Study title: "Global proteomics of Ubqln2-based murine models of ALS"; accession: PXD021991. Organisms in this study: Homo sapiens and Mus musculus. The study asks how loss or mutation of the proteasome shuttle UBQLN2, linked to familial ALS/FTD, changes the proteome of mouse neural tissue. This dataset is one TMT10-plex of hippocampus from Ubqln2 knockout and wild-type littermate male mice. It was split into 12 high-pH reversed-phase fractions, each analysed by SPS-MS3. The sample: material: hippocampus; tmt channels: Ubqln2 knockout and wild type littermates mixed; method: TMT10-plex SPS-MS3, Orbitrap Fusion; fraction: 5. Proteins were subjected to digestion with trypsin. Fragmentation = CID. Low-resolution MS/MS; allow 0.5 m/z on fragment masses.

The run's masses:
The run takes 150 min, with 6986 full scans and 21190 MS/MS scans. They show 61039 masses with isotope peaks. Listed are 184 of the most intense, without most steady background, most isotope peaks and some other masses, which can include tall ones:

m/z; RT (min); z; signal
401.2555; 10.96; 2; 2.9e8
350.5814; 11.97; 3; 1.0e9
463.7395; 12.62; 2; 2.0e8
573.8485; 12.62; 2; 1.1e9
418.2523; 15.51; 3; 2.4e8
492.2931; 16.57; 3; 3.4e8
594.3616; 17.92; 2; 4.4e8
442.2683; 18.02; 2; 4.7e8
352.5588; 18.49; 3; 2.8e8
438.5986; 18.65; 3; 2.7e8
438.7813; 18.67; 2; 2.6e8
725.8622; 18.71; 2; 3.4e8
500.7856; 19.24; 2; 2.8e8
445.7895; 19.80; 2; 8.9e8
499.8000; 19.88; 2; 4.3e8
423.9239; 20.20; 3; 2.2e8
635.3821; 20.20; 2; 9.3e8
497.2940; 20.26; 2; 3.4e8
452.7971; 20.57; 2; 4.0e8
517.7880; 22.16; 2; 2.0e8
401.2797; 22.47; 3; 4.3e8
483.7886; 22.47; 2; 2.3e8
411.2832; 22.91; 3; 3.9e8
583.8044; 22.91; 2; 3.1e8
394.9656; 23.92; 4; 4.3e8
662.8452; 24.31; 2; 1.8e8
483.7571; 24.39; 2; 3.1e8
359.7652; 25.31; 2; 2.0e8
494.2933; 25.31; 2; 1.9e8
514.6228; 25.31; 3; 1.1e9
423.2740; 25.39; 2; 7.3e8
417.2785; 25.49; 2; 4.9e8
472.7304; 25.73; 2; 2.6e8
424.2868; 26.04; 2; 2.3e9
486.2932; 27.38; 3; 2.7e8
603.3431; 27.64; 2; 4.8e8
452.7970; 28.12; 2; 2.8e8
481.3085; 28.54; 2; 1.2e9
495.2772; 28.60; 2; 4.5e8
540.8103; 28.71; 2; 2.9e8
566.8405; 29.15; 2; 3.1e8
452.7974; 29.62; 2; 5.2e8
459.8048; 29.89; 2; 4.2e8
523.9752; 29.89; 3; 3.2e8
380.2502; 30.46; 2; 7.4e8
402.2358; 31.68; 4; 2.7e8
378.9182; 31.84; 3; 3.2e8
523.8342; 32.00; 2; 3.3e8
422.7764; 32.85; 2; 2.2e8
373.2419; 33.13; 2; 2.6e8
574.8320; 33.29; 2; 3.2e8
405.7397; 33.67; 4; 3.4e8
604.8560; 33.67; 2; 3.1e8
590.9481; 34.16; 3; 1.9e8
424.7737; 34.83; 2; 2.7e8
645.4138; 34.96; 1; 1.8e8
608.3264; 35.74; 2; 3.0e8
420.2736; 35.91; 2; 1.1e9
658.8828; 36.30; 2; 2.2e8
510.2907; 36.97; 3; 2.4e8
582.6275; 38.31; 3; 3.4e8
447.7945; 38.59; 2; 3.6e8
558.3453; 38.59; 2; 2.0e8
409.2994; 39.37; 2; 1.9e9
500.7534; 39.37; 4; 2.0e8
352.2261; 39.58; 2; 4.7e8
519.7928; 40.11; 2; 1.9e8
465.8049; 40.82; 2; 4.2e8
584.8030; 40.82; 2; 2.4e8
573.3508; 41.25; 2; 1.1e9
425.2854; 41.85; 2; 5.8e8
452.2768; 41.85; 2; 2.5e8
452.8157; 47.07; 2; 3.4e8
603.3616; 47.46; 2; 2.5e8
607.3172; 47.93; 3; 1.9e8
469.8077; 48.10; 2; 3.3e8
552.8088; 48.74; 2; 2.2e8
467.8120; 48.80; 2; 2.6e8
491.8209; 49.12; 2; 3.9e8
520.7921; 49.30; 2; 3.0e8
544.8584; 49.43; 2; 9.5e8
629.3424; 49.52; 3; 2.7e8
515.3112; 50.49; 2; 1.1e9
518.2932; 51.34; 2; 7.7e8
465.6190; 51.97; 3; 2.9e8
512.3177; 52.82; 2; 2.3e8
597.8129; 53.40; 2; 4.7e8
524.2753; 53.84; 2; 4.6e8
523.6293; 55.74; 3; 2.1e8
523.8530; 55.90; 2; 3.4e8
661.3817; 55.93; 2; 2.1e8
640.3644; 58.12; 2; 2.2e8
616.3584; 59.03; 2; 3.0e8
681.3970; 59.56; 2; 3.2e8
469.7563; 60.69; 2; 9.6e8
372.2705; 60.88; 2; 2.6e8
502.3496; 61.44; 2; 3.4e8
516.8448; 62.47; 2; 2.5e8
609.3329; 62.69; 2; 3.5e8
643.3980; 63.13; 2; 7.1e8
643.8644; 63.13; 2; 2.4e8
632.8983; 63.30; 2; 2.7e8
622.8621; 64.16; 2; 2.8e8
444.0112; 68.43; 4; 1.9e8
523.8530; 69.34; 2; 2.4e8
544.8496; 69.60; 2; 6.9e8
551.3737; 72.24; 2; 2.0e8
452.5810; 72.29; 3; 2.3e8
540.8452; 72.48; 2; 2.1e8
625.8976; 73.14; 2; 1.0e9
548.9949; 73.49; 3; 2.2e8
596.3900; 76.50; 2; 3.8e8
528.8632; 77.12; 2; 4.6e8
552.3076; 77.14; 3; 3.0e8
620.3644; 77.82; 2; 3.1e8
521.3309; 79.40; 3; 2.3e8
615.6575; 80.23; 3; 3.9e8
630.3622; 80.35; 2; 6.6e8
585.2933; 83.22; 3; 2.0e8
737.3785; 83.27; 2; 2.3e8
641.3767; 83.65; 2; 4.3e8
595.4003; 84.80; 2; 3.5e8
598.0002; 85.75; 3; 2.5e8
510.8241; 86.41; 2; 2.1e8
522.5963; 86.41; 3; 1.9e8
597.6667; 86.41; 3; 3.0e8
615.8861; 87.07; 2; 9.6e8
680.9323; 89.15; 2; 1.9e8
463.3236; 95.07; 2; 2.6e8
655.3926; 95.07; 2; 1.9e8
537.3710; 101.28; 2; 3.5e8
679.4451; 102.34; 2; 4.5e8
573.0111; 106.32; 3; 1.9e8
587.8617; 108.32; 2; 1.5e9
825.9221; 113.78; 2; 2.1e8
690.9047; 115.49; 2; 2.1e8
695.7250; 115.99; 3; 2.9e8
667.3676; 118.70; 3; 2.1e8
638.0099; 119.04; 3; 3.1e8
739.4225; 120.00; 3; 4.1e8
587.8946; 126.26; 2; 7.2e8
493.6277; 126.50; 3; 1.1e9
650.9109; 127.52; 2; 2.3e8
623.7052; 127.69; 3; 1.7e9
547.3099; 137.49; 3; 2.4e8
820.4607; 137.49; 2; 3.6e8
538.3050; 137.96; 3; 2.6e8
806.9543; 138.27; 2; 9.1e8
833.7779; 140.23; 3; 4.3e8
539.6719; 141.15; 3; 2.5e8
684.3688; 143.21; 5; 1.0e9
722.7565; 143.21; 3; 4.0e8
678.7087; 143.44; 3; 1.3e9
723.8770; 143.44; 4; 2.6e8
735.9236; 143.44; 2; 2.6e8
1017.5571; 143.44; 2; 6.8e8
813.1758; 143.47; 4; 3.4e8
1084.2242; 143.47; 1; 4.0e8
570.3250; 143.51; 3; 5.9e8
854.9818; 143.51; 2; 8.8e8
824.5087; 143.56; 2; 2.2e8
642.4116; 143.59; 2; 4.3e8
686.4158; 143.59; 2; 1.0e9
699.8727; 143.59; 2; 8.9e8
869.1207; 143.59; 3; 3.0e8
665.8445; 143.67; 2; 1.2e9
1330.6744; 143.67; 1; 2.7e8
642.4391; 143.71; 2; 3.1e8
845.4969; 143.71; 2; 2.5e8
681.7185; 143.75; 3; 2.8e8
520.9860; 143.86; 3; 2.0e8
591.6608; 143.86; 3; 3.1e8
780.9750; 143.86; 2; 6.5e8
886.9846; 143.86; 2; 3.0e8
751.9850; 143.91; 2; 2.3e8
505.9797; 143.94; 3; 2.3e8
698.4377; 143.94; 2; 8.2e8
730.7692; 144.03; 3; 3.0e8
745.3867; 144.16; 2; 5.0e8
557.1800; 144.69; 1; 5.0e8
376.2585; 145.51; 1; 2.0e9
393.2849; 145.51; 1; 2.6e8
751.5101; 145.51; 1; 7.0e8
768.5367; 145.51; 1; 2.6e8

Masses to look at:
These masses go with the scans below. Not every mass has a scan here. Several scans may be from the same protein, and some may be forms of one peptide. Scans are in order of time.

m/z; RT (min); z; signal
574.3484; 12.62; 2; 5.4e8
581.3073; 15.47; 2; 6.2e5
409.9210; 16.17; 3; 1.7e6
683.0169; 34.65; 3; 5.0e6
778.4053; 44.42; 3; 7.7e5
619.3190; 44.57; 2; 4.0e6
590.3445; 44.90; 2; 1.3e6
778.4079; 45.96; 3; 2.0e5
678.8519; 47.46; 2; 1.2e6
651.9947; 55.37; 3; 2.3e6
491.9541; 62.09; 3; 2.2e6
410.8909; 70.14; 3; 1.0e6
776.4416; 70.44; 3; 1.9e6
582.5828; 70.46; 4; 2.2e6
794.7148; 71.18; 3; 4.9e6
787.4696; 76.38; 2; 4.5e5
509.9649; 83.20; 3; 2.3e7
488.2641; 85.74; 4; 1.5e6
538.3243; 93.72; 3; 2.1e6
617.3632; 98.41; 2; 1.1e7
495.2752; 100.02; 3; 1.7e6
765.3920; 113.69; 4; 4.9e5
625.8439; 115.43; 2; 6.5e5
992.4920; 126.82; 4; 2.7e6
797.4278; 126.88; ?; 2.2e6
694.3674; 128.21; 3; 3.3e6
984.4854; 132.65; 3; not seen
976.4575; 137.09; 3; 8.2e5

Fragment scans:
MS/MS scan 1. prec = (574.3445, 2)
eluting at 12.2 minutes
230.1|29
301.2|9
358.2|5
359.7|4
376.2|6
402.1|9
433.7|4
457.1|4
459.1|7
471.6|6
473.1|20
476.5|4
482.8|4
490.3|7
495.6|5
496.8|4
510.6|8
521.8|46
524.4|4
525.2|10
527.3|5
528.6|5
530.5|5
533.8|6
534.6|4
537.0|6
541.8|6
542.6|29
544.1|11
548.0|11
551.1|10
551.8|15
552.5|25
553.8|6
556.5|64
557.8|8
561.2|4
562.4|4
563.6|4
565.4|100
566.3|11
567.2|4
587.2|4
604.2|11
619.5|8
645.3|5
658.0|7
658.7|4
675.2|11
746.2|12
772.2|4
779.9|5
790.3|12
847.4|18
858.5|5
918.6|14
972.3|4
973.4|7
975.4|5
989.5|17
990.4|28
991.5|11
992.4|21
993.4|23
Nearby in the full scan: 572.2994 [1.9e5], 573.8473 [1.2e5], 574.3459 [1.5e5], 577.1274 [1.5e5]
Sequences that fit:
#1 (+229.16)-ATAANNK(+229.16): 99%
Protein: Pericentriolar material 1 protein (Pcm1, Q9R0L6)
Matched peaks:
* 565.4 = parent-H2O(2+)
* 473.1 = b3
* 847.4 = y6
* 746.2 = y5
* 675.2 = y4
* 604.2 = y3
* 544.1 = b4
* 402.1 = b2
* 301.2 = b1
* 490.3 = y2
* 376.2 = y1
* 587.2 = y3-NH3
* 772.2 = b6

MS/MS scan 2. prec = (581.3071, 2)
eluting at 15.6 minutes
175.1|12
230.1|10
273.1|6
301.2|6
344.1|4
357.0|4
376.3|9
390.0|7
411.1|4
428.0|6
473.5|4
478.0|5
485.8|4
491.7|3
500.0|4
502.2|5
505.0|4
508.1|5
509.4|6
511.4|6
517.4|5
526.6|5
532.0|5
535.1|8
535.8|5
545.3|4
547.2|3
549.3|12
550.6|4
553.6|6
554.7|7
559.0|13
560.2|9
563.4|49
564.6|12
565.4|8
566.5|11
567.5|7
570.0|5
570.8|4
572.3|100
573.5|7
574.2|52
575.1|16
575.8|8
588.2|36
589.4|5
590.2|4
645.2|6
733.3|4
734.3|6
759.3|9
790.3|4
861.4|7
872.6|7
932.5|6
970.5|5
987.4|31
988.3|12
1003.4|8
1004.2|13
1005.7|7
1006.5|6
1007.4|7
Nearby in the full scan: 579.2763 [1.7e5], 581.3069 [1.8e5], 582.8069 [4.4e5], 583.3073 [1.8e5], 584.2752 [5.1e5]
Sequences that fit:
#1 (+229.16)-AASDANLDR: 99%
Protein: Coiled-coil domain containing 28A (Ccdc28a, Q8CEI3)
Matched peaks:
* 572.3 = parent-H2O(2+)
* 574.2 = b4
* 588.2 = y5
* 987.4 = b8
* 575.1 = b4 iso1
* 988.3 = b8 iso1
* 175.1 = y1
* 759.3 = b6
* 861.4 = y8
* 645.2 = b5
* 301.2 = b1
* 970.5 = b8-NH3
* 790.3 = y7

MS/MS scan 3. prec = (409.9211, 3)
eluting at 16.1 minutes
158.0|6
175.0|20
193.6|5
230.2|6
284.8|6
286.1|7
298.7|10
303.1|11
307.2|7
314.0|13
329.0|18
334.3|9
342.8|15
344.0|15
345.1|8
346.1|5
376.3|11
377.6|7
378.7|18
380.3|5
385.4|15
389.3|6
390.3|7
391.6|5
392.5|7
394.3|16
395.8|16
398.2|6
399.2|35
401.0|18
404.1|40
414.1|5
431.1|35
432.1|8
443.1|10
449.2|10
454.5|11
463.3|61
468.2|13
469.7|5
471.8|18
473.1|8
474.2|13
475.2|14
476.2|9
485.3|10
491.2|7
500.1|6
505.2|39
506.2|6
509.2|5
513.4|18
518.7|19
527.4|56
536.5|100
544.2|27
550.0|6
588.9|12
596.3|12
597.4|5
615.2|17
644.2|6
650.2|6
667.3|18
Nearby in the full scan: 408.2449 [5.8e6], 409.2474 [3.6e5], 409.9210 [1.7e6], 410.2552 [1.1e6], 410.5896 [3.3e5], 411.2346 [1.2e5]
Sequences that fit:
#1 (+229.16)-RVQALQQR: 99%
Protein: cGMP-dependent 3',5'-cyclic phosphodiesterase (Pde2a, Q922S4)
Matched peaks:
* 463.3 = b6(2+)
* 527.4 = b7(2+)
* 404.1 = parent-H2O(3+)
* 399.2 = b5(2+)
* 431.1 = y3
* 544.2 = y4
* 175.0 = y1
* 615.2 = y5
* 342.8 = b4(2+)
* 468.2 = b2-NH3
* 596.3 = b3-NH3
* 303.1 = y2
* 485.3 = b2
* 432.1 = y3 iso1
* 286.1 = y2-NH3
* 158.0 = y1-NH3
* 597.4 = b3-NH3 iso1
* 414.1 = y3-NH3

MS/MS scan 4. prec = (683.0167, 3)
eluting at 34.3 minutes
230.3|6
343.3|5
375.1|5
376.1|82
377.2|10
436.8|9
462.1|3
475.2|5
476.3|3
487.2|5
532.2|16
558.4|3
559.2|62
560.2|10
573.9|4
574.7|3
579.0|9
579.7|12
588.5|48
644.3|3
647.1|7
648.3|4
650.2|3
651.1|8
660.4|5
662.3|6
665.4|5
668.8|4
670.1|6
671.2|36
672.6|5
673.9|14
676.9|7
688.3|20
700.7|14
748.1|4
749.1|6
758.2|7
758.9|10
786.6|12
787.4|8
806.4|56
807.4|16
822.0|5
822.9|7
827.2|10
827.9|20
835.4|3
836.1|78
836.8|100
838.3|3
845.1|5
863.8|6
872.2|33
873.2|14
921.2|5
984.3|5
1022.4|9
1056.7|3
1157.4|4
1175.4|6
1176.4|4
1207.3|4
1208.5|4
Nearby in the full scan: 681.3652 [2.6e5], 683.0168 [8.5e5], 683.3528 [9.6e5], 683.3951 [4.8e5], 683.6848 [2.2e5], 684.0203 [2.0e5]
Sequences that fit:
#1 (+229.16)-EQSNPSPSQDTDGVK(+229.16): 99%
Protein: Signal-induced proliferation-associated 1-like protein 3 (Sipa1l3, G3X9J0)
Matched peaks:
* 836.8 = b14(2+)
* 376.1 = y1
* 588.5 = y9(2+)
* 671.2 = b4-NH3 or y11-H2O(2+)
* 872.2 = b6
* 688.3 = b4
* 532.2 = y3
* 873.2 = b6 iso1
* 700.7 = b11(2+)
* 579.7 = y9-NH3(2+) or y9-H2O(2+)
* 786.6 = b13(2+)
* 827.2 = b14-H2O(2+)
* 377.2 = y1 iso1
* 436.8 = b6(2+)
* 647.1 = y4
* 1175.4 = y9
* 670.1 = b4-H2O
* 487.2 = b2
* 475.2 = y2
* 1176.4 = y9 iso1
* 650.2 = b10(2+)

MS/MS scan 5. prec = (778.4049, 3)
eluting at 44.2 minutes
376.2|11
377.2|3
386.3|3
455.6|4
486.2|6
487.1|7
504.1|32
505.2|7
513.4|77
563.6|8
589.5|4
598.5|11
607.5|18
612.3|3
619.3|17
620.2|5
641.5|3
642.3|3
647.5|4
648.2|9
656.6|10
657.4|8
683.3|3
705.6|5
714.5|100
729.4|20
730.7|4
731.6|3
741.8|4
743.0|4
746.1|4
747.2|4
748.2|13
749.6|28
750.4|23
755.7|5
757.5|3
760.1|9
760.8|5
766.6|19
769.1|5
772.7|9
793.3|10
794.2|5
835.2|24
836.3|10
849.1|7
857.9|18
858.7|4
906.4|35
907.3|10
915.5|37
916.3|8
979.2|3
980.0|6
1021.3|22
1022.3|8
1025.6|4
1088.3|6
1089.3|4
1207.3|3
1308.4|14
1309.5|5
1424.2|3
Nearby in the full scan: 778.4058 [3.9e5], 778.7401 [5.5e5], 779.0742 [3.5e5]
Sequences that fit:
#1 (+229.16)-RPEAVQN(+0.98)TSVDASEDQK(+229.16): 95%
Protein: cGMP-dependent 3',5'-cyclic phosphodiesterase (Pde2a, Q922S4)
Matched peaks:
* 714.5 = b11(2+)
* 513.4 = b7(2+)
* 915.5 = b15(2+)
* 906.4 = y6 or b15-H2O(2+)
* 504.1 = y2
* 749.6 = b12(2+)
* 835.2 = y5
* 1021.3 = y7
* 857.9 = b14(2+)
* 607.5 = b9(2+)
* 619.3 = y3
* 1308.4 = y10
* 748.2 = y4
* 376.2 = y1
* 836.3 = y5 iso1
* 656.6 = b10(2+)
* 793.3 = b13(2+)
* 648.2 = b10-NH3(2+) or b10-H2O(2+)
* 563.6 = b8(2+)
* 1022.3 = y7 iso1
* 487.1 = y2-NH3
* 505.2 = y2 iso1
* 486.2 = y2-H2O
* 1309.5 = y10 iso1
* 620.2 = y3 iso1
* 455.6 = b6(2+)
* 683.3 = b4
* 377.2 = y1 iso1
* 1207.3 = y9
* 612.3 = b3

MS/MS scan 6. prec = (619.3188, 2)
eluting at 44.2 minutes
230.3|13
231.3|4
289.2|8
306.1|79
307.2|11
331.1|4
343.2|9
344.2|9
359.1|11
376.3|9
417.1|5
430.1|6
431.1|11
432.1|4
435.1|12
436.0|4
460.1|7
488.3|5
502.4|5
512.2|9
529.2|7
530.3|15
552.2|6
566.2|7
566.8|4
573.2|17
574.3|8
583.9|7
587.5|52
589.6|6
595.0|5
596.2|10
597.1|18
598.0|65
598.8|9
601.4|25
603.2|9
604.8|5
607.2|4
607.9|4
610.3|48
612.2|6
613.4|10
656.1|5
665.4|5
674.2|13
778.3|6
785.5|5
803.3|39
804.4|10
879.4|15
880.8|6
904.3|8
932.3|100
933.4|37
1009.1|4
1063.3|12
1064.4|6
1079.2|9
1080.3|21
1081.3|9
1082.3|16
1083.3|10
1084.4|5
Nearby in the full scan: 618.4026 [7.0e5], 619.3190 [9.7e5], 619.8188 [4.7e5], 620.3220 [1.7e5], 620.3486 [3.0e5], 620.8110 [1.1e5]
Sequences that fit:
#1 (+229.16)-ETLTEEMR: 99%
Protein: Protein phosphatase 1 regulatory subunit 21 (Ppp1r21, Q3TDD9)
Matched peaks:
* 932.3 = b6
* 306.1 = y2
* 610.3 = parent-H2O(2+)
* 803.3 = b5
* 933.4 = b6 iso1
* 573.2 = b3
* 879.4 = y7
* 674.2 = b4
* 435.1 = y3
* 1063.3 = b7
* 359.1 = b1
* 804.4 = b5 iso1
* 289.2 = y2-NH3
* 574.3 = b3 iso1
* 904.3 = a6
* 460.1 = b2
* 1064.4 = b7 iso1
* 778.3 = y6
* 656.1 = b4-H2O
* 417.1 = y3-H2O
* 785.5 = b5-H2O
* 436.0 = y3 iso1
* 331.1 = a1

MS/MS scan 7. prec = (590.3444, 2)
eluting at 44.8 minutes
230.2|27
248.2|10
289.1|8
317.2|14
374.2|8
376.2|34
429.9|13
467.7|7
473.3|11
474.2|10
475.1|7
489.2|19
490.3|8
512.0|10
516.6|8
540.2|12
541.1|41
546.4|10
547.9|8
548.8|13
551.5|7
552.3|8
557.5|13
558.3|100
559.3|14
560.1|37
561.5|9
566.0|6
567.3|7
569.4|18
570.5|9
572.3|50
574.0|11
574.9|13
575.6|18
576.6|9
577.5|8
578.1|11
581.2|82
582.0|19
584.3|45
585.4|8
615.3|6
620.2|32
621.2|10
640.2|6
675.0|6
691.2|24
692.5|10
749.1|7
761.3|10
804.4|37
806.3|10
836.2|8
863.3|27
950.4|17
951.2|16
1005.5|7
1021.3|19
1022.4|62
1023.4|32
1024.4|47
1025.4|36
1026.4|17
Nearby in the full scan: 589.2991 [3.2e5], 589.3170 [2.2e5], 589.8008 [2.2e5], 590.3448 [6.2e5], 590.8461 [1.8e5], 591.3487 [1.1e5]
Sequences that fit:
#1 (+229.16)-SGGEMLK(+229.16): 99%
Protein: HEAT repeat-containing protein 5B (Heatr5b, Q8C547)
Matched peaks:
* 581.2 = parent-H2O(2+)
* 560.1 = b4
* 804.4 = b6
* 376.2 = y1
* 620.2 = y3
* 863.3 = y6
* 691.2 = b5
* 489.2 = y2
* 317.2 = b1
* 621.2 = y3 iso1
* 806.3 = y5
* 490.3 = y2 iso1
* 374.2 = b2
* 289.1 = a1
* 749.1 = y4

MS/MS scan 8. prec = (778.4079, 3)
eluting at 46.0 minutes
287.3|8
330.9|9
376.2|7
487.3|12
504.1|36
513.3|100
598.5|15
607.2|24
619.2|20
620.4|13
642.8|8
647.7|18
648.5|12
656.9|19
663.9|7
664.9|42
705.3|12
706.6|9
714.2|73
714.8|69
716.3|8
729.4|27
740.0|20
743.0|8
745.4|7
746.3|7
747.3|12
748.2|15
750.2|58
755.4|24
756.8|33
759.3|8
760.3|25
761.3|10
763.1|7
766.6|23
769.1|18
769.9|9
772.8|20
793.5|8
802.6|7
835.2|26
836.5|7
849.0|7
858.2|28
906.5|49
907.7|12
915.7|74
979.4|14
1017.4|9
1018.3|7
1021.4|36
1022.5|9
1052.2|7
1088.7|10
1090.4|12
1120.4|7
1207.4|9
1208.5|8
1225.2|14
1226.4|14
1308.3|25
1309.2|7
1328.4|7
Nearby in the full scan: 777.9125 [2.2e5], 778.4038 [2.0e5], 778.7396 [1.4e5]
The same precursor as scan 5, but 2 min later. Shared peaks include that scan's y1, y2, y3, y4, y5, y7, y9 and y10.
Sequences that fit:
#1 (+229.16)-RPEAVQN(+0.98)TSVDASEDQK(+229.16): 80%
#2 (+229.16)-RPEAVQ(+0.98)NTSVDASEDQK(+229.16): 10%
These differ only in where the modification sits.
Protein: cGMP-dependent 3',5'-cyclic phosphodiesterase (Pde2a, Q922S4)
Matched peaks (first sequence):
* 513.3 = b7(2+)
* 915.7 = b15(2+)
* 714.2 = b11(2+)
* 750.2 = b12(2+)
* 906.5 = y6
* 1021.4 = y7
* 504.1 = y2
* 858.2 = b14(2+)
* 835.2 = y5
* 1308.3 = y10
* 607.2 = b9(2+)
* 619.2 = y3
* 656.9 = b10(2+)
* 647.7 = b10-H2O(2+)
* 748.2 = y4
* 979.4 = b16(2+)
* 705.3 = b11-H2O(2+)
* 1022.5 = y7 iso1
* 1207.4 = y9
* 1208.5 = y9 iso1
* 793.5 = b13(2+)
* 376.2 = y1
* 1120.4 = y8
* 849.0 = b14-H2O(2+)
* 1309.2 = y10 iso1

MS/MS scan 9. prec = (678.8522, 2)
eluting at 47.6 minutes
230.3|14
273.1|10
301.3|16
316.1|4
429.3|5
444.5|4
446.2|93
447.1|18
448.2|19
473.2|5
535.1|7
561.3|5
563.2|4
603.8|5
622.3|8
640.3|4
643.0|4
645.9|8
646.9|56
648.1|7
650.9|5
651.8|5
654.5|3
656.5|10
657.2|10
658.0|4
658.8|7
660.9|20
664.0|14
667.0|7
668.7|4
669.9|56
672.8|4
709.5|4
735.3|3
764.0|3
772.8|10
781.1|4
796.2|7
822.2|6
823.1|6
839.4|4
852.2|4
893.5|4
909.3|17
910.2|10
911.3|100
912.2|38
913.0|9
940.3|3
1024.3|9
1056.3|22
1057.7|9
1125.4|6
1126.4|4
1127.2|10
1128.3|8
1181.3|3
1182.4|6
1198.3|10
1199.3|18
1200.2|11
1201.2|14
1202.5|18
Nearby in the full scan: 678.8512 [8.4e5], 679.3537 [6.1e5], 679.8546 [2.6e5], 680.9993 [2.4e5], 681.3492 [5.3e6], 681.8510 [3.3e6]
Sequences that fit:
#1 (+229.16)-AFSSSSDLTGR: 99%
Protein: Contactin-associated protein like 5-3 (Cntnap5c, Q0V8T7)
Matched peaks:
* 911.3 = b7
* 446.2 = y4
* 669.9 = parent-H2O(2+)
* 912.2 = b7 iso1
* 1056.3 = y10
* 448.2 = b2
* 447.1 = y4 iso1
* 909.3 = y9
* 301.3 = b1
* 910.2 = y9 iso1
* 273.1 = a1
* 1024.3 = b8
* 622.3 = b4
* 796.2 = b6
* 535.1 = b3
* 1125.4 = b9
* 1182.4 = b10
* 561.3 = y5
* 1126.4 = b9 iso1
* 735.3 = y7

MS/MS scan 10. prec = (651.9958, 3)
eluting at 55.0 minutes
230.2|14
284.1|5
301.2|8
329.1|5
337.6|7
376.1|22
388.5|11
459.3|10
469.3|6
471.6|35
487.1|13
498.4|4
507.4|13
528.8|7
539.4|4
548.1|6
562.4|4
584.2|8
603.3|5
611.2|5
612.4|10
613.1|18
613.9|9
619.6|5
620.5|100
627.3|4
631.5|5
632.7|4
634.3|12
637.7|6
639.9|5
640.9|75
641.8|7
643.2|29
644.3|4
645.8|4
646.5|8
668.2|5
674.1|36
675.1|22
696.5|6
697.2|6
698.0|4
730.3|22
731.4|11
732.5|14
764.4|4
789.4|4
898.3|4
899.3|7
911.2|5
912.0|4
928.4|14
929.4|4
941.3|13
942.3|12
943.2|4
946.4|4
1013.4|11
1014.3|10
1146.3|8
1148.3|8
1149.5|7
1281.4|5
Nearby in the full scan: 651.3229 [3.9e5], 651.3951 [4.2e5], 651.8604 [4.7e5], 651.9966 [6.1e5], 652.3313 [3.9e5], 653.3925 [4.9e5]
Sequences that fit:
#1 (+229.16)-ASPSASPADPGLPEGSER: 90%
Protein: Regulator of G-protein signaling 20 (Rgs20, Q9QZB1)
Matched peaks:
* 640.9 = b12(2+)
* 674.1 = y6
* 471.6 = y9(2+)
* 643.2 = b5
* 730.3 = b6
* 613.1 = y12(2+)
* 941.3 = y9
* 507.4 = b9(2+)
* 1013.4 = b9
* 731.4 = b6 iso1
* 301.2 = b1
* 584.2 = b11(2+)
* 528.8 = y10(2+)
* 337.6 = y6(2+)
* 898.3 = b8
* 644.3 = b5 iso1

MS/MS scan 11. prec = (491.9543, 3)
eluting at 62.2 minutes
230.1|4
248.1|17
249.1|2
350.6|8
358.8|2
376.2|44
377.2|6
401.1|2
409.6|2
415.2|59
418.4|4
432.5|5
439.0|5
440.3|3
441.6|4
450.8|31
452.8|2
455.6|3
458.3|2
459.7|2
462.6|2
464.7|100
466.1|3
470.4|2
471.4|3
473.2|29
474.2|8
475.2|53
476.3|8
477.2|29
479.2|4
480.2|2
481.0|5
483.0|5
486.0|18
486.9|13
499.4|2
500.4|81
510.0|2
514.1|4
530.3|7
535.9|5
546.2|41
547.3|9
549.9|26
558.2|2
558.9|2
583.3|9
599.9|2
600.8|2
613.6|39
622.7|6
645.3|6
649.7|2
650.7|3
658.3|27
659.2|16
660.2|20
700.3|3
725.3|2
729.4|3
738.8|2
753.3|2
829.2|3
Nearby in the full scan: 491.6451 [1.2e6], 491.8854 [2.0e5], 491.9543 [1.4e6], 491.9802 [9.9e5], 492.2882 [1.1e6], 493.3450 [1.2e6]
Sequences that fit:
#1 (+229.16)-FHGEEVAVK(+229.16): 99%
Protein: Mitogen-activated protein kinase kinase kinase 12 (Map3k12, Q60700)
Matched peaks:
* 464.7 = b6(2+)
* 500.4 = b7(2+)
* 415.2 = b5(2+)
* 475.2 = y2
* 376.2 = y1
* 546.2 = y3
* 549.9 = b8(2+)
* 486.0 = parent-H2O(3+)
* 547.3 = y3 iso1
* 476.3 = y2 iso1
* 350.6 = b4(2+)
* 645.3 = y4
* 700.3 = b4

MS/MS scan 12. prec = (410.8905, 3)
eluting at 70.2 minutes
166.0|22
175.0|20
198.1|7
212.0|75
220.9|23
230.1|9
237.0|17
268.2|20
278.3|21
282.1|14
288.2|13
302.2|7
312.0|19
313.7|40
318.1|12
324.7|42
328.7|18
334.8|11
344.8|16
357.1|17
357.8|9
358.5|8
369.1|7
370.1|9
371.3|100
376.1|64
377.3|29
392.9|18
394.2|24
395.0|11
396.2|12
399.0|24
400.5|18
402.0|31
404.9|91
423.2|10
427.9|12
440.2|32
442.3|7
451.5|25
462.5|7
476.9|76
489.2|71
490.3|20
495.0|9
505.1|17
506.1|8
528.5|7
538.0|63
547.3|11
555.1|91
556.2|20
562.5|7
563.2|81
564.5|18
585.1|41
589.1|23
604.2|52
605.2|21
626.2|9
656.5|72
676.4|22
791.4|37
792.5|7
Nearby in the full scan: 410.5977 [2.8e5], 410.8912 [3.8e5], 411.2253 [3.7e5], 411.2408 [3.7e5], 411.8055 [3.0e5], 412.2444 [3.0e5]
Sequences that fit:
#1 (+229.16)-FWIDQHR: 99%
Protein: Leishmanolysin-like peptidase (Lmln, Q8BMN4)
Matched peaks:
* 555.1 = y4
* 404.9 = parent-H2O(3+)
* 563.2 = b2
* 791.4 = b4
* 440.2 = y3
* 676.4 = b3
* 278.3 = y4(2+)
* 556.2 = y4 iso1
* 175.0 = y1
* 312.0 = y2
* 396.2 = b4(2+)
* 427.9 = y6(2+)
* 334.8 = y5(2+)
* 423.2 = y3-NH3
* 792.5 = b4 iso1

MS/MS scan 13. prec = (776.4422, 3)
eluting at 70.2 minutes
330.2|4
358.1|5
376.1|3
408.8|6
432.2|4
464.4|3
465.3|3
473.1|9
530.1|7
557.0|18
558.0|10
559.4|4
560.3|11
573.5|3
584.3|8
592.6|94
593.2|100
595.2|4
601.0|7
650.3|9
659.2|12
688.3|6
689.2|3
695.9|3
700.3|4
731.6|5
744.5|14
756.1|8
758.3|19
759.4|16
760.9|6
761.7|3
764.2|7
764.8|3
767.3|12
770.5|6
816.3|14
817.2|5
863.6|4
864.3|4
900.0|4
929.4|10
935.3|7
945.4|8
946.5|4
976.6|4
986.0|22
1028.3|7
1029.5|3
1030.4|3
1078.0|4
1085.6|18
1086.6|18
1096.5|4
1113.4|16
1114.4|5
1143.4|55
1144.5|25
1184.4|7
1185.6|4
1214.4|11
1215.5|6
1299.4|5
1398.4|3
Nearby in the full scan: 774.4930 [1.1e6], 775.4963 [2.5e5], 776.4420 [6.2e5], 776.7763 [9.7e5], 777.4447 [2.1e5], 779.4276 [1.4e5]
Sequences that fit:
#1 (+229.16)-QTAASAGLVDAPAPSAASRK(+229.16): 99%
Protein: Synapsin-2 (Syn2, Q64332)
Matched peaks:
* 593.2 = y10(2+)
* 1143.4 = b10
* 1144.5 = b10 iso1
* 986.0 = y19(2+)
* 1113.4 = y9
* 816.3 = b7
* 1214.4 = b11
* 929.4 = b8
* 650.3 = y11(2+)
* 473.1 = y7(2+)
* 945.4 = y7
* 1028.3 = b9
* 530.1 = b3
* 1184.4 = y10
* 688.3 = b5
* 1215.5 = b11 iso1
* 817.2 = b7 iso1
* 1114.4 = y9 iso1
* 1096.5 = y9-NH3
* 1185.6 = y10 iso1
* 330.2 = a1
* 946.5 = y7 iso1
* 376.1 = y1
* 689.2 = b5 iso1

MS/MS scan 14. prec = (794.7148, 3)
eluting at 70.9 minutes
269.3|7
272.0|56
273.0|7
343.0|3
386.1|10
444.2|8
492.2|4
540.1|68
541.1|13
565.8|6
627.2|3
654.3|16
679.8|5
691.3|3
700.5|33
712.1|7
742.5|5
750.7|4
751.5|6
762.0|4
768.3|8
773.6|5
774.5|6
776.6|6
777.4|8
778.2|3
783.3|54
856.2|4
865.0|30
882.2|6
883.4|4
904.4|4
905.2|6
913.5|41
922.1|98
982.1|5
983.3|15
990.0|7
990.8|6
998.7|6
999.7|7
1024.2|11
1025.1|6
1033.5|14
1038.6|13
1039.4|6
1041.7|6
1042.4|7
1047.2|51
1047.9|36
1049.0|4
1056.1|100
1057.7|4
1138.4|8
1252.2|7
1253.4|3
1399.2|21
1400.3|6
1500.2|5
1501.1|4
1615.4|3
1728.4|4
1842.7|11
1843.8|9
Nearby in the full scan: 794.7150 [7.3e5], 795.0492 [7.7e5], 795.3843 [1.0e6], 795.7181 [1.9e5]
Sequences that fit:
#1 (+229.16)-LTSQDSYNNFTNNNPGNPR: 99%
Protein: BCAS3 microtubule associated cell migration factor (Bcas3, Q8CCN5)
Matched peaks:
* 1056.1 = b17(2+)
* 922.1 = b14(2+)
* 540.1 = y5
* 272.0 = y2
* 1047.2 = b17-H2O(2+)
* 700.5 = b10(2+)
* 865.0 = b13(2+)
* 654.3 = y6
* 983.3 = y9
* 541.1 = y5 iso1
* 1842.7 = b14
* 1024.2 = b7
* 386.1 = y3
* 1843.8 = b14 iso1
* 1138.4 = b8
* 768.3 = y7
* 444.2 = b2
* 990.0 = b16-H2O(2+)
* 882.2 = y8
* 565.8 = y10(2+)
* 1025.1 = b7 iso1
* 998.7 = b16(2+)
* 679.8 = y12(2+)
* 883.4 = y8 iso1
* 492.2 = y9(2+)
* 750.7 = b11(2+)
* 343.0 = b1
* 691.3 = b10-H2O(2+)

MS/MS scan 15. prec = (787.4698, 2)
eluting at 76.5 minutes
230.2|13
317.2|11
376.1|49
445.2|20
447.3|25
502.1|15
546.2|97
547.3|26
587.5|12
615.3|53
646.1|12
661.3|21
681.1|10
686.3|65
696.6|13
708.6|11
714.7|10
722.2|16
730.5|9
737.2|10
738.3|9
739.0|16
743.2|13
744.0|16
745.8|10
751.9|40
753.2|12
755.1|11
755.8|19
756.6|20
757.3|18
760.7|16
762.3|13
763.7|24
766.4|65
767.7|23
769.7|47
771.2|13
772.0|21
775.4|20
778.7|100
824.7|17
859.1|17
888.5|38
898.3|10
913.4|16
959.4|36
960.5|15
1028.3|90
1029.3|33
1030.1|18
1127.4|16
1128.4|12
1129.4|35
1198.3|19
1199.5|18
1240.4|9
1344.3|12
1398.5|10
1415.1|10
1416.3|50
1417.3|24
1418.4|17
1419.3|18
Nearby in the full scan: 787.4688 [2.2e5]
Sequences that fit:
#1 (+229.16)-SQGLAVQDVAK(+229.16): 99%
Protein: Uncharacterized aarF domain-containing protein kinase 5 (Adck5, Q80V03)
Matched peaks:
* 778.7 = parent-H2O(2+)
* 546.2 = y3
* 1028.3 = b8
* 686.3 = b5
* 615.3 = b4
* 376.1 = y1
* 888.5 = y6
* 959.4 = y7
* 1129.4 = y9
* 1029.3 = b8 iso1
* 547.3 = y3 iso1
* 447.3 = y2
* 661.3 = y4
* 445.2 = b2
* 913.4 = b7
* 1127.4 = b9
* 502.1 = b3
* 960.5 = y7 iso1
* 1128.4 = b9 iso1
* 317.2 = b1

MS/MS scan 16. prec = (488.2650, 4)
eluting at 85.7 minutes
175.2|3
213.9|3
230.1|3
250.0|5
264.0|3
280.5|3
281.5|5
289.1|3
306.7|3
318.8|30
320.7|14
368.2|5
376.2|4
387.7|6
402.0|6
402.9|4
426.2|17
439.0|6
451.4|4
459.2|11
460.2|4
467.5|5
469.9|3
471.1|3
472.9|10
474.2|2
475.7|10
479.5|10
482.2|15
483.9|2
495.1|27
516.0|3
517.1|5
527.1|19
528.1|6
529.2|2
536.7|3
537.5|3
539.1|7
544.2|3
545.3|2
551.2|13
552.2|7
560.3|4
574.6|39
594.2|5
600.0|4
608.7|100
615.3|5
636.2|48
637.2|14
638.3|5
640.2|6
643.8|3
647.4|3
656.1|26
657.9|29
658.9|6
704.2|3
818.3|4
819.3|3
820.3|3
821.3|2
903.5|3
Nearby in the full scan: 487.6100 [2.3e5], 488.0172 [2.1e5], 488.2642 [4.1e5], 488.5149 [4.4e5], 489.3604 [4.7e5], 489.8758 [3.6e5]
Sequences that fit:
#1 (+229.16)-C(+57.02)HLYNALNVPLHNR: 99%
Protein: Protein phosphatase 1 regulatory subunit 21 (Ppp1r21, Q3TDD9)
Matched peaks:
* 608.7 = b8(2+)
* 636.2 = y5
* 574.6 = y10(2+)
* 318.8 = y5(2+)
* 657.9 = b9(2+)
* 495.1 = b6(2+)
* 656.1 = y11(2+)
* 527.1 = b2
* 426.2 = y3
* 482.2 = y8(2+)
* 637.2 = y5 iso1
* 320.7 = b3(2+)
* 551.2 = b7(2+)
* 459.2 = b5(2+)
* 539.1 = y4
* 640.2 = b3
* 528.1 = b2 iso1
* 517.1 = y9(2+)
* 289.1 = y2

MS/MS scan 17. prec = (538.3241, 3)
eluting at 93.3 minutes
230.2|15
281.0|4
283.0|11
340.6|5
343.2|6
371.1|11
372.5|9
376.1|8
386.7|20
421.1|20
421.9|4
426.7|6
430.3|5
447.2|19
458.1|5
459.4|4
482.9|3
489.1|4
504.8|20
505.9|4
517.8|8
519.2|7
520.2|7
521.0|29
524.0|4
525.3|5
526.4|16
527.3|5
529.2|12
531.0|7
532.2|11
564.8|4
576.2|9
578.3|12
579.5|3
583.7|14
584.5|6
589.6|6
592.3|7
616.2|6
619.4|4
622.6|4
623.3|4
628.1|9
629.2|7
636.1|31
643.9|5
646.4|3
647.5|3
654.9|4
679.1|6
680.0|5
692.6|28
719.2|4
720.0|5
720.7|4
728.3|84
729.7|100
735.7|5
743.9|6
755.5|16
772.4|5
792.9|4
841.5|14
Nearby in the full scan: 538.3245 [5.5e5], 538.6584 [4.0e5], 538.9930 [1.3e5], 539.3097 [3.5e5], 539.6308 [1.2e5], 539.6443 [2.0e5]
Sequences that fit:
#1 (+229.16)-LSWRPPAEAK(+229.16): 99%
Protein: Netrin receptor DCC (Dcc, P70211)
Matched peaks:
* 636.1 = y9(2+)
* 421.1 = y6(2+)
* 386.7 = b4(2+)
* 447.2 = y2
* 841.5 = y6
* 532.2 = parent-H2O(3+)
* 372.5 = y5(2+)
* 576.2 = y3
* 376.1 = y1
* 592.3 = y8(2+)
* 616.2 = b3
* 343.2 = b1
* 772.4 = b4

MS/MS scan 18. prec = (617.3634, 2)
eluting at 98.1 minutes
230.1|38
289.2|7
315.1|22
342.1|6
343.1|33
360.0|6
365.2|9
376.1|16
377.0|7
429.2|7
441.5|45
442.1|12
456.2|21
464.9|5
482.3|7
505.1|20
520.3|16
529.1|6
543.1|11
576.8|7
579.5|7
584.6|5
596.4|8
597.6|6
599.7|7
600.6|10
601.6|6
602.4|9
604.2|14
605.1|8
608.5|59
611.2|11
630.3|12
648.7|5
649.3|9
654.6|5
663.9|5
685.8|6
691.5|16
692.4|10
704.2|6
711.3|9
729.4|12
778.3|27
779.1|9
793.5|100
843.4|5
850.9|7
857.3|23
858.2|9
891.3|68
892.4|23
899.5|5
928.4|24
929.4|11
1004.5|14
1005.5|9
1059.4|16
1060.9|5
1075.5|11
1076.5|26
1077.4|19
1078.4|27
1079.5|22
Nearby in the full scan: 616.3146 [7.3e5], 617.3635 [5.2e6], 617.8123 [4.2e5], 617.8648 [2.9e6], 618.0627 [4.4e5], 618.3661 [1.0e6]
Sequences that fit:
#1 (+229.16)-ILSSVQAMR: 99%
Protein: Ephrin type-A receptor 4 (Epha4, Q03137)
Matched peaks:
* 891.3 = y8
* 608.5 = parent-H2O(2+)
* 343.1 = b1
* 778.3 = y7
* 928.4 = b7
* 857.3 = b6
* 892.4 = y8 iso1
* 315.1 = a1
* 456.2 = b2
* 505.1 = y4
* 1059.4 = b8
* 691.5 = y6
* 604.2 = y5
* 729.4 = b5
* 630.3 = b4
* 543.1 = b3
* 929.4 = b7 iso1
* 711.3 = b5-H2O
* 858.2 = b6 iso1
* 360.0 = y3-NH3

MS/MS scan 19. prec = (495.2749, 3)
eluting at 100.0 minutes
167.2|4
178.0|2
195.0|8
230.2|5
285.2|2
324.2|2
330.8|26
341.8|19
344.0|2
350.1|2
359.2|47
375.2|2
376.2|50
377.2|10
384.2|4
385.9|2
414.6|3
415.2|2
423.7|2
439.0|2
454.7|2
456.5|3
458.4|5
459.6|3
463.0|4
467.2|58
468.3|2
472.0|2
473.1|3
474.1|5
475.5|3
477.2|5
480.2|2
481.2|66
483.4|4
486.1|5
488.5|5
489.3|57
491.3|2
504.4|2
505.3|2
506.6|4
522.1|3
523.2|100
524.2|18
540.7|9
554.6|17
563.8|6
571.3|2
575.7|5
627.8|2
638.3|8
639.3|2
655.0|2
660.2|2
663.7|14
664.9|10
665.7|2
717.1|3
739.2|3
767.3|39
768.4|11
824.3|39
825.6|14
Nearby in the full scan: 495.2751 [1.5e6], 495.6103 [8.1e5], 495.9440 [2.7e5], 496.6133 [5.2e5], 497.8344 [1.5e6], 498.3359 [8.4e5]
Sequences that fit:
#1 (+229.16)-NFFEGHFK(+229.16): 99%
Protein: Gem (Nuclear organelle) associated protein 4 (Gemin4, Q6P6L6)
Matched peaks:
* 523.2 = y2
* 481.2 = b6(2+)
* 489.3 = parent-H2O(3+)
* 376.2 = y1
* 359.2 = y4(2+)
* 824.3 = b5
* 767.3 = b4
* 330.8 = y3(2+)
* 524.2 = y2 iso1
* 554.6 = b7(2+)
* 768.4 = b4 iso1
* 377.2 = y1 iso1
* 638.3 = b3
* 384.2 = b4(2+)
* 660.2 = y3
* 423.7 = y5(2+)
* 491.3 = b2
* 639.3 = b3 iso1

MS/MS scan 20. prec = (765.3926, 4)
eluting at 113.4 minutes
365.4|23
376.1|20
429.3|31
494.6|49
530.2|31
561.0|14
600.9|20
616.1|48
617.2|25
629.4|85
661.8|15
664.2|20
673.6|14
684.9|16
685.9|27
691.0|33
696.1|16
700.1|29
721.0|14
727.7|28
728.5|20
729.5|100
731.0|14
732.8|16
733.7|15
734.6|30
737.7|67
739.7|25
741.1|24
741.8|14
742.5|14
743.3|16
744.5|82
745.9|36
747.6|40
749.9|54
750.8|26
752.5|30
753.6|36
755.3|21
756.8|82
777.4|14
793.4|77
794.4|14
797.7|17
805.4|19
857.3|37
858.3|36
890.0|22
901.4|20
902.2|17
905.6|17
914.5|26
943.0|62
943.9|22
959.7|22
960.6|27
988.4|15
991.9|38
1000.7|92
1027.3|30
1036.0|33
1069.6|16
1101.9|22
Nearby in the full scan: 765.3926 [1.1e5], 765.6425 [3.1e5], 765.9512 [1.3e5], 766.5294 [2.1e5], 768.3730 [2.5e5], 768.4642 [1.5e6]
Sequences that fit:
#1 (+229.16)-DSALIQMADGNQSQLAM(+15.99)NHLNGQK(+229.16): 99%
Protein: Polypyrimidine tract-binding protein 2 (Ptbp2, Q91Z31)
Matched peaks:
* 1000.7 = y16(2+)
* 629.4 = y9(2+) or y15(3+)
* 793.4 = y12(2+)
* 737.7 = b12(2+)
* 943.0 = y15(2+)
* 749.9 = y11(2+)
* 616.1 = b4
* 857.3 = b6 or y13(2+)
* 691.0 = y17(3+)
* 1036.0 = y17(2+)
* 734.6 = y18(3+)
* 685.9 = y10(2+)
* 914.5 = y14(2+)
* 617.2 = b4 iso1
* 376.1 = y1
* 901.4 = b15(2+)
* 905.6 = y23(3+) or y14-H2O(2+)
* 988.4 = b7
* 561.0 = y3
* 777.4 = y19(3+)

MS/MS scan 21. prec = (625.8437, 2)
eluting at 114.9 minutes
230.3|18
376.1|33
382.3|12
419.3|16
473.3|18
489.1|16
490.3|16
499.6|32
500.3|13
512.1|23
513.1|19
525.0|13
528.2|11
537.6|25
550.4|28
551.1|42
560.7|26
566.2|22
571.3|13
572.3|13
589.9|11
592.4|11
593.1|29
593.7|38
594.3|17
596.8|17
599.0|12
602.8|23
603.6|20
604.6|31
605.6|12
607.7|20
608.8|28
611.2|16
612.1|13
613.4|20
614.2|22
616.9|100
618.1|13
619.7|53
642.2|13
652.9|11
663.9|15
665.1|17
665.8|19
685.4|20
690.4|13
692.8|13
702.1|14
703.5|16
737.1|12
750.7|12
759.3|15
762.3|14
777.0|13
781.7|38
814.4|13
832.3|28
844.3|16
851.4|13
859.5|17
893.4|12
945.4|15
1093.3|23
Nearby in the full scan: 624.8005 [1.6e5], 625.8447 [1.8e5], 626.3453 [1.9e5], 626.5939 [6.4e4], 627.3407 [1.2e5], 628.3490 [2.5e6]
Sequences that fit:
#1 (+229.16)-QMLTELMR: 98%
Protein: Pericentriolar material 1 protein (Pcm1, Q9R0L6)
Matched peaks:
* 616.9 = parent-H2O(2+)
* 832.3 = b5
* 685.4 = b4-H2O
* 489.1 = b2
* 419.3 = y3
* 703.5 = b4
* 945.4 = b6
* 762.3 = y6
* 814.4 = b5-H2O
* 893.4 = y7

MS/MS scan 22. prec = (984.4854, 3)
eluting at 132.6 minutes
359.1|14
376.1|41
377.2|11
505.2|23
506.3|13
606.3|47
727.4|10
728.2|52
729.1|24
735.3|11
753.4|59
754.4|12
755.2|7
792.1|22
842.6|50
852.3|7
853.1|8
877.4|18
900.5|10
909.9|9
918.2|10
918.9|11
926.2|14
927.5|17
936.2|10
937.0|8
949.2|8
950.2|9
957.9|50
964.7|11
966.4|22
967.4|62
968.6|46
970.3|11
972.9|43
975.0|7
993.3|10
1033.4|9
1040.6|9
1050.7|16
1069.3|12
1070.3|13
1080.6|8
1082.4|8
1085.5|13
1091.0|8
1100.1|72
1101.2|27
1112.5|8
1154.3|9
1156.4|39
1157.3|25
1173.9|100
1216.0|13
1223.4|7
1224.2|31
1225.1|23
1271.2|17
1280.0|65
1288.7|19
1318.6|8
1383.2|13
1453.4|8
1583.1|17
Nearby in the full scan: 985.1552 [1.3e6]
Sequences that fit:
#1 (+229.16)-EPSGQPEDSPEAETSTLDVFTEK(+229.16): 99%
Protein: Phosphofurin acidic cluster sorting protein 2 (Pacs2, Q3V3Q7)
Matched peaks:
* 1173.9 = b20(2+)
* 1100.1 = b19(2+)
* 967.4 = y6
* 753.4 = y4
* 728.2 = b5
* 842.6 = b14(2+)
* 606.3 = y3
* 376.1 = y1
* 1156.4 = b9
* 1224.2 = b21(2+)
* 1157.3 = b9 iso1
* 729.1 = b5 iso1
* 505.2 = y2
* 792.1 = b13(2+)
* 1288.7 = b22(2+) or y22-NH3(2+)
* 927.5 = b16-H2O(2+)
* 1050.7 = b18(2+)
* 359.1 = b1
* 926.2 = a7
* 1069.3 = b8
* 754.4 = y4 iso1
* 377.2 = y1 iso1
* 735.3 = y4-H2O
* 727.4 = b12(2+)
* 936.2 = b16(2+) or b7-H2O
* 993.3 = b17(2+)
* 1091.0 = b19-H2O(2+)
* 1112.5 = y18(2+)
* 1080.6 = y7
* 1453.4 = b12
* 852.3 = y5

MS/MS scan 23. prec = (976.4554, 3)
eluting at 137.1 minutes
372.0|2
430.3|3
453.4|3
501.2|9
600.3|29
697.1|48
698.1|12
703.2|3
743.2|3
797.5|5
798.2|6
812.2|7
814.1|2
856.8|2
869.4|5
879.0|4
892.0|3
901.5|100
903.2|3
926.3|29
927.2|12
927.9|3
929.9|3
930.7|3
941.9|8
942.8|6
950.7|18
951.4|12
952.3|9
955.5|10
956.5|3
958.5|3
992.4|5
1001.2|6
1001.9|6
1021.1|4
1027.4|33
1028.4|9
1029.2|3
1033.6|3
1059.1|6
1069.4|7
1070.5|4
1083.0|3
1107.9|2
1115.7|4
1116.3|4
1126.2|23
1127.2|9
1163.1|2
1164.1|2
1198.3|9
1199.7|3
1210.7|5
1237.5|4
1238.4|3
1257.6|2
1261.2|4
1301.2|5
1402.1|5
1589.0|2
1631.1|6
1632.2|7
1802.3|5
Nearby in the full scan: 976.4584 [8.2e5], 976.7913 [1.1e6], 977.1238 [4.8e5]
Sequences that fit:
#1 (+229.16)-AAEVPSSVVEDC(+57.02)DNVVTGGDPFYDR: 99%
Protein: Kinesin-like protein KIF1A (Kif1a, P33173)
Matched peaks:
* 901.5 = b15(2+)
* 697.1 = y5
* 1027.4 = y9
* 926.3 = y8
* 600.3 = b4 or y4
* 1126.2 = y10
* 950.7 = b16(2+)
* 927.2 = y8 iso1
* 698.1 = y5 iso1
* 1127.2 = y10 iso1
* 1198.3 = b10
* 501.2 = b3
* 1028.4 = y9 iso1
* 941.9 = b16-H2O(2+)
* 1069.4 = b9
* 812.2 = y6
* 992.4 = b17-H2O(2+)
* 1070.5 = b9 iso1
* 929.9 = y16(2+)
* 372.0 = b2

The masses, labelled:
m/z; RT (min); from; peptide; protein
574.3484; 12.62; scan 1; (+229.16)-ATAANNK(+229.16); Pcm1
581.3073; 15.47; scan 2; (+229.16)-AASDANLDR; Ccdc28a
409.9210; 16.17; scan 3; (+229.16)-RVQALQQR; Pde2a
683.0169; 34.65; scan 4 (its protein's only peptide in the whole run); (+229.16)-EQSNPSPSQDTDGVK(+229.16); Sipa1l3 (rests on one peptide)
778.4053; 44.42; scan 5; (+229.16)-RPEAVQN(+0.98)TSVDASEDQK(+229.16); Pde2a
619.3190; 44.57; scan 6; (+229.16)-ETLTEEMR; Ppp1r21
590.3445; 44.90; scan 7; (+229.16)-SGGEMLK(+229.16); Heatr5b
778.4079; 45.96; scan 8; (+229.16)-RPEAVQN(+0.98)TSVDASEDQK(+229.16) (site uncertain); Pde2a
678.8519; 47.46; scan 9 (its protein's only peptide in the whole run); (+229.16)-AFSSSSDLTGR; Cntnap5c (rests on one peptide)
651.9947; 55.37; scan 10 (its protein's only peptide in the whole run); (+229.16)-ASPSASPADPGLPEGSER; Rgs20 (rests on one peptide)
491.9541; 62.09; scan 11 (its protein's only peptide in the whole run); (+229.16)-FHGEEVAVK(+229.16); Map3k12 (rests on one peptide)
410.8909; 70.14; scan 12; (+229.16)-FWIDQHR; Lmln
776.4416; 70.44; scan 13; (+229.16)-QTAASAGLVDAPAPSAASRK(+229.16); Syn2
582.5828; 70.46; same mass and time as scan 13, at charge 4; (+229.16)-QTAASAGLVDAPAPSAASRK(+229.16); Syn2
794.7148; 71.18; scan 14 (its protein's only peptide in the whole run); (+229.16)-LTSQDSYNNFTNNNPGNPR; Bcas3 (rests on one peptide)
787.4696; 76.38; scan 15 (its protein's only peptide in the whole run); (+229.16)-SQGLAVQDVAK(+229.16); Adck5 (rests on one peptide)
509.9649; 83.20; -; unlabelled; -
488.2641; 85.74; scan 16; (+229.16)-C(+57.02)HLYNALNVPLHNR; Ppp1r21
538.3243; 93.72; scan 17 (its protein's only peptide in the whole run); (+229.16)-LSWRPPAEAK(+229.16); Dcc (rests on one peptide)
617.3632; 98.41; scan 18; (+229.16)-ILSSVQAMR; Epha4
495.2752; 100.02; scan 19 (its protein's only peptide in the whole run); (+229.16)-NFFEGHFK(+229.16); Gemin4 (rests on one peptide)
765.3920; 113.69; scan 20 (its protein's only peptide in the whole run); (+229.16)-DSALIQMADGNQSQLAM(+15.99)NHLNGQK(+229.16); Ptbp2 (rests on one peptide)
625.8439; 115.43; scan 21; (+229.16)-QMLTELMR; Pcm1
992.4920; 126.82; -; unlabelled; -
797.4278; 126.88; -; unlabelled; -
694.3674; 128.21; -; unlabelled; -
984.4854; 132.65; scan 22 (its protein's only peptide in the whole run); (+229.16)-EPSGQPEDSPEAETSTLDVFTEK(+229.16); Pacs2 (rests on one peptide)
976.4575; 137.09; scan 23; (+229.16)-AAEVPSSVVEDC(+57.02)DNVVTGGDPFYDR; Kif1a

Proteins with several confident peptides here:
- Scans 1 and 21: 2 peptides of Pericentriolar material 1 protein (Pcm1, Q9R0L6). These scans cover residues 125-131 and 1074-1081 of its 2025 residues.
- Scans 3, 5 and 8: 2 peptides of cGMP-dependent 3',5'-cyclic phosphodiesterase (Pde2a, Q922S4). These scans cover residues 188-212 of its 939 residues.
- Scans 6 and 16: 2 peptides of Protein phosphatase 1 regulatory subunit 21 (Ppp1r21, Q3TDD9). These scans cover residues 233-246 and 711-718 of its 780 residues.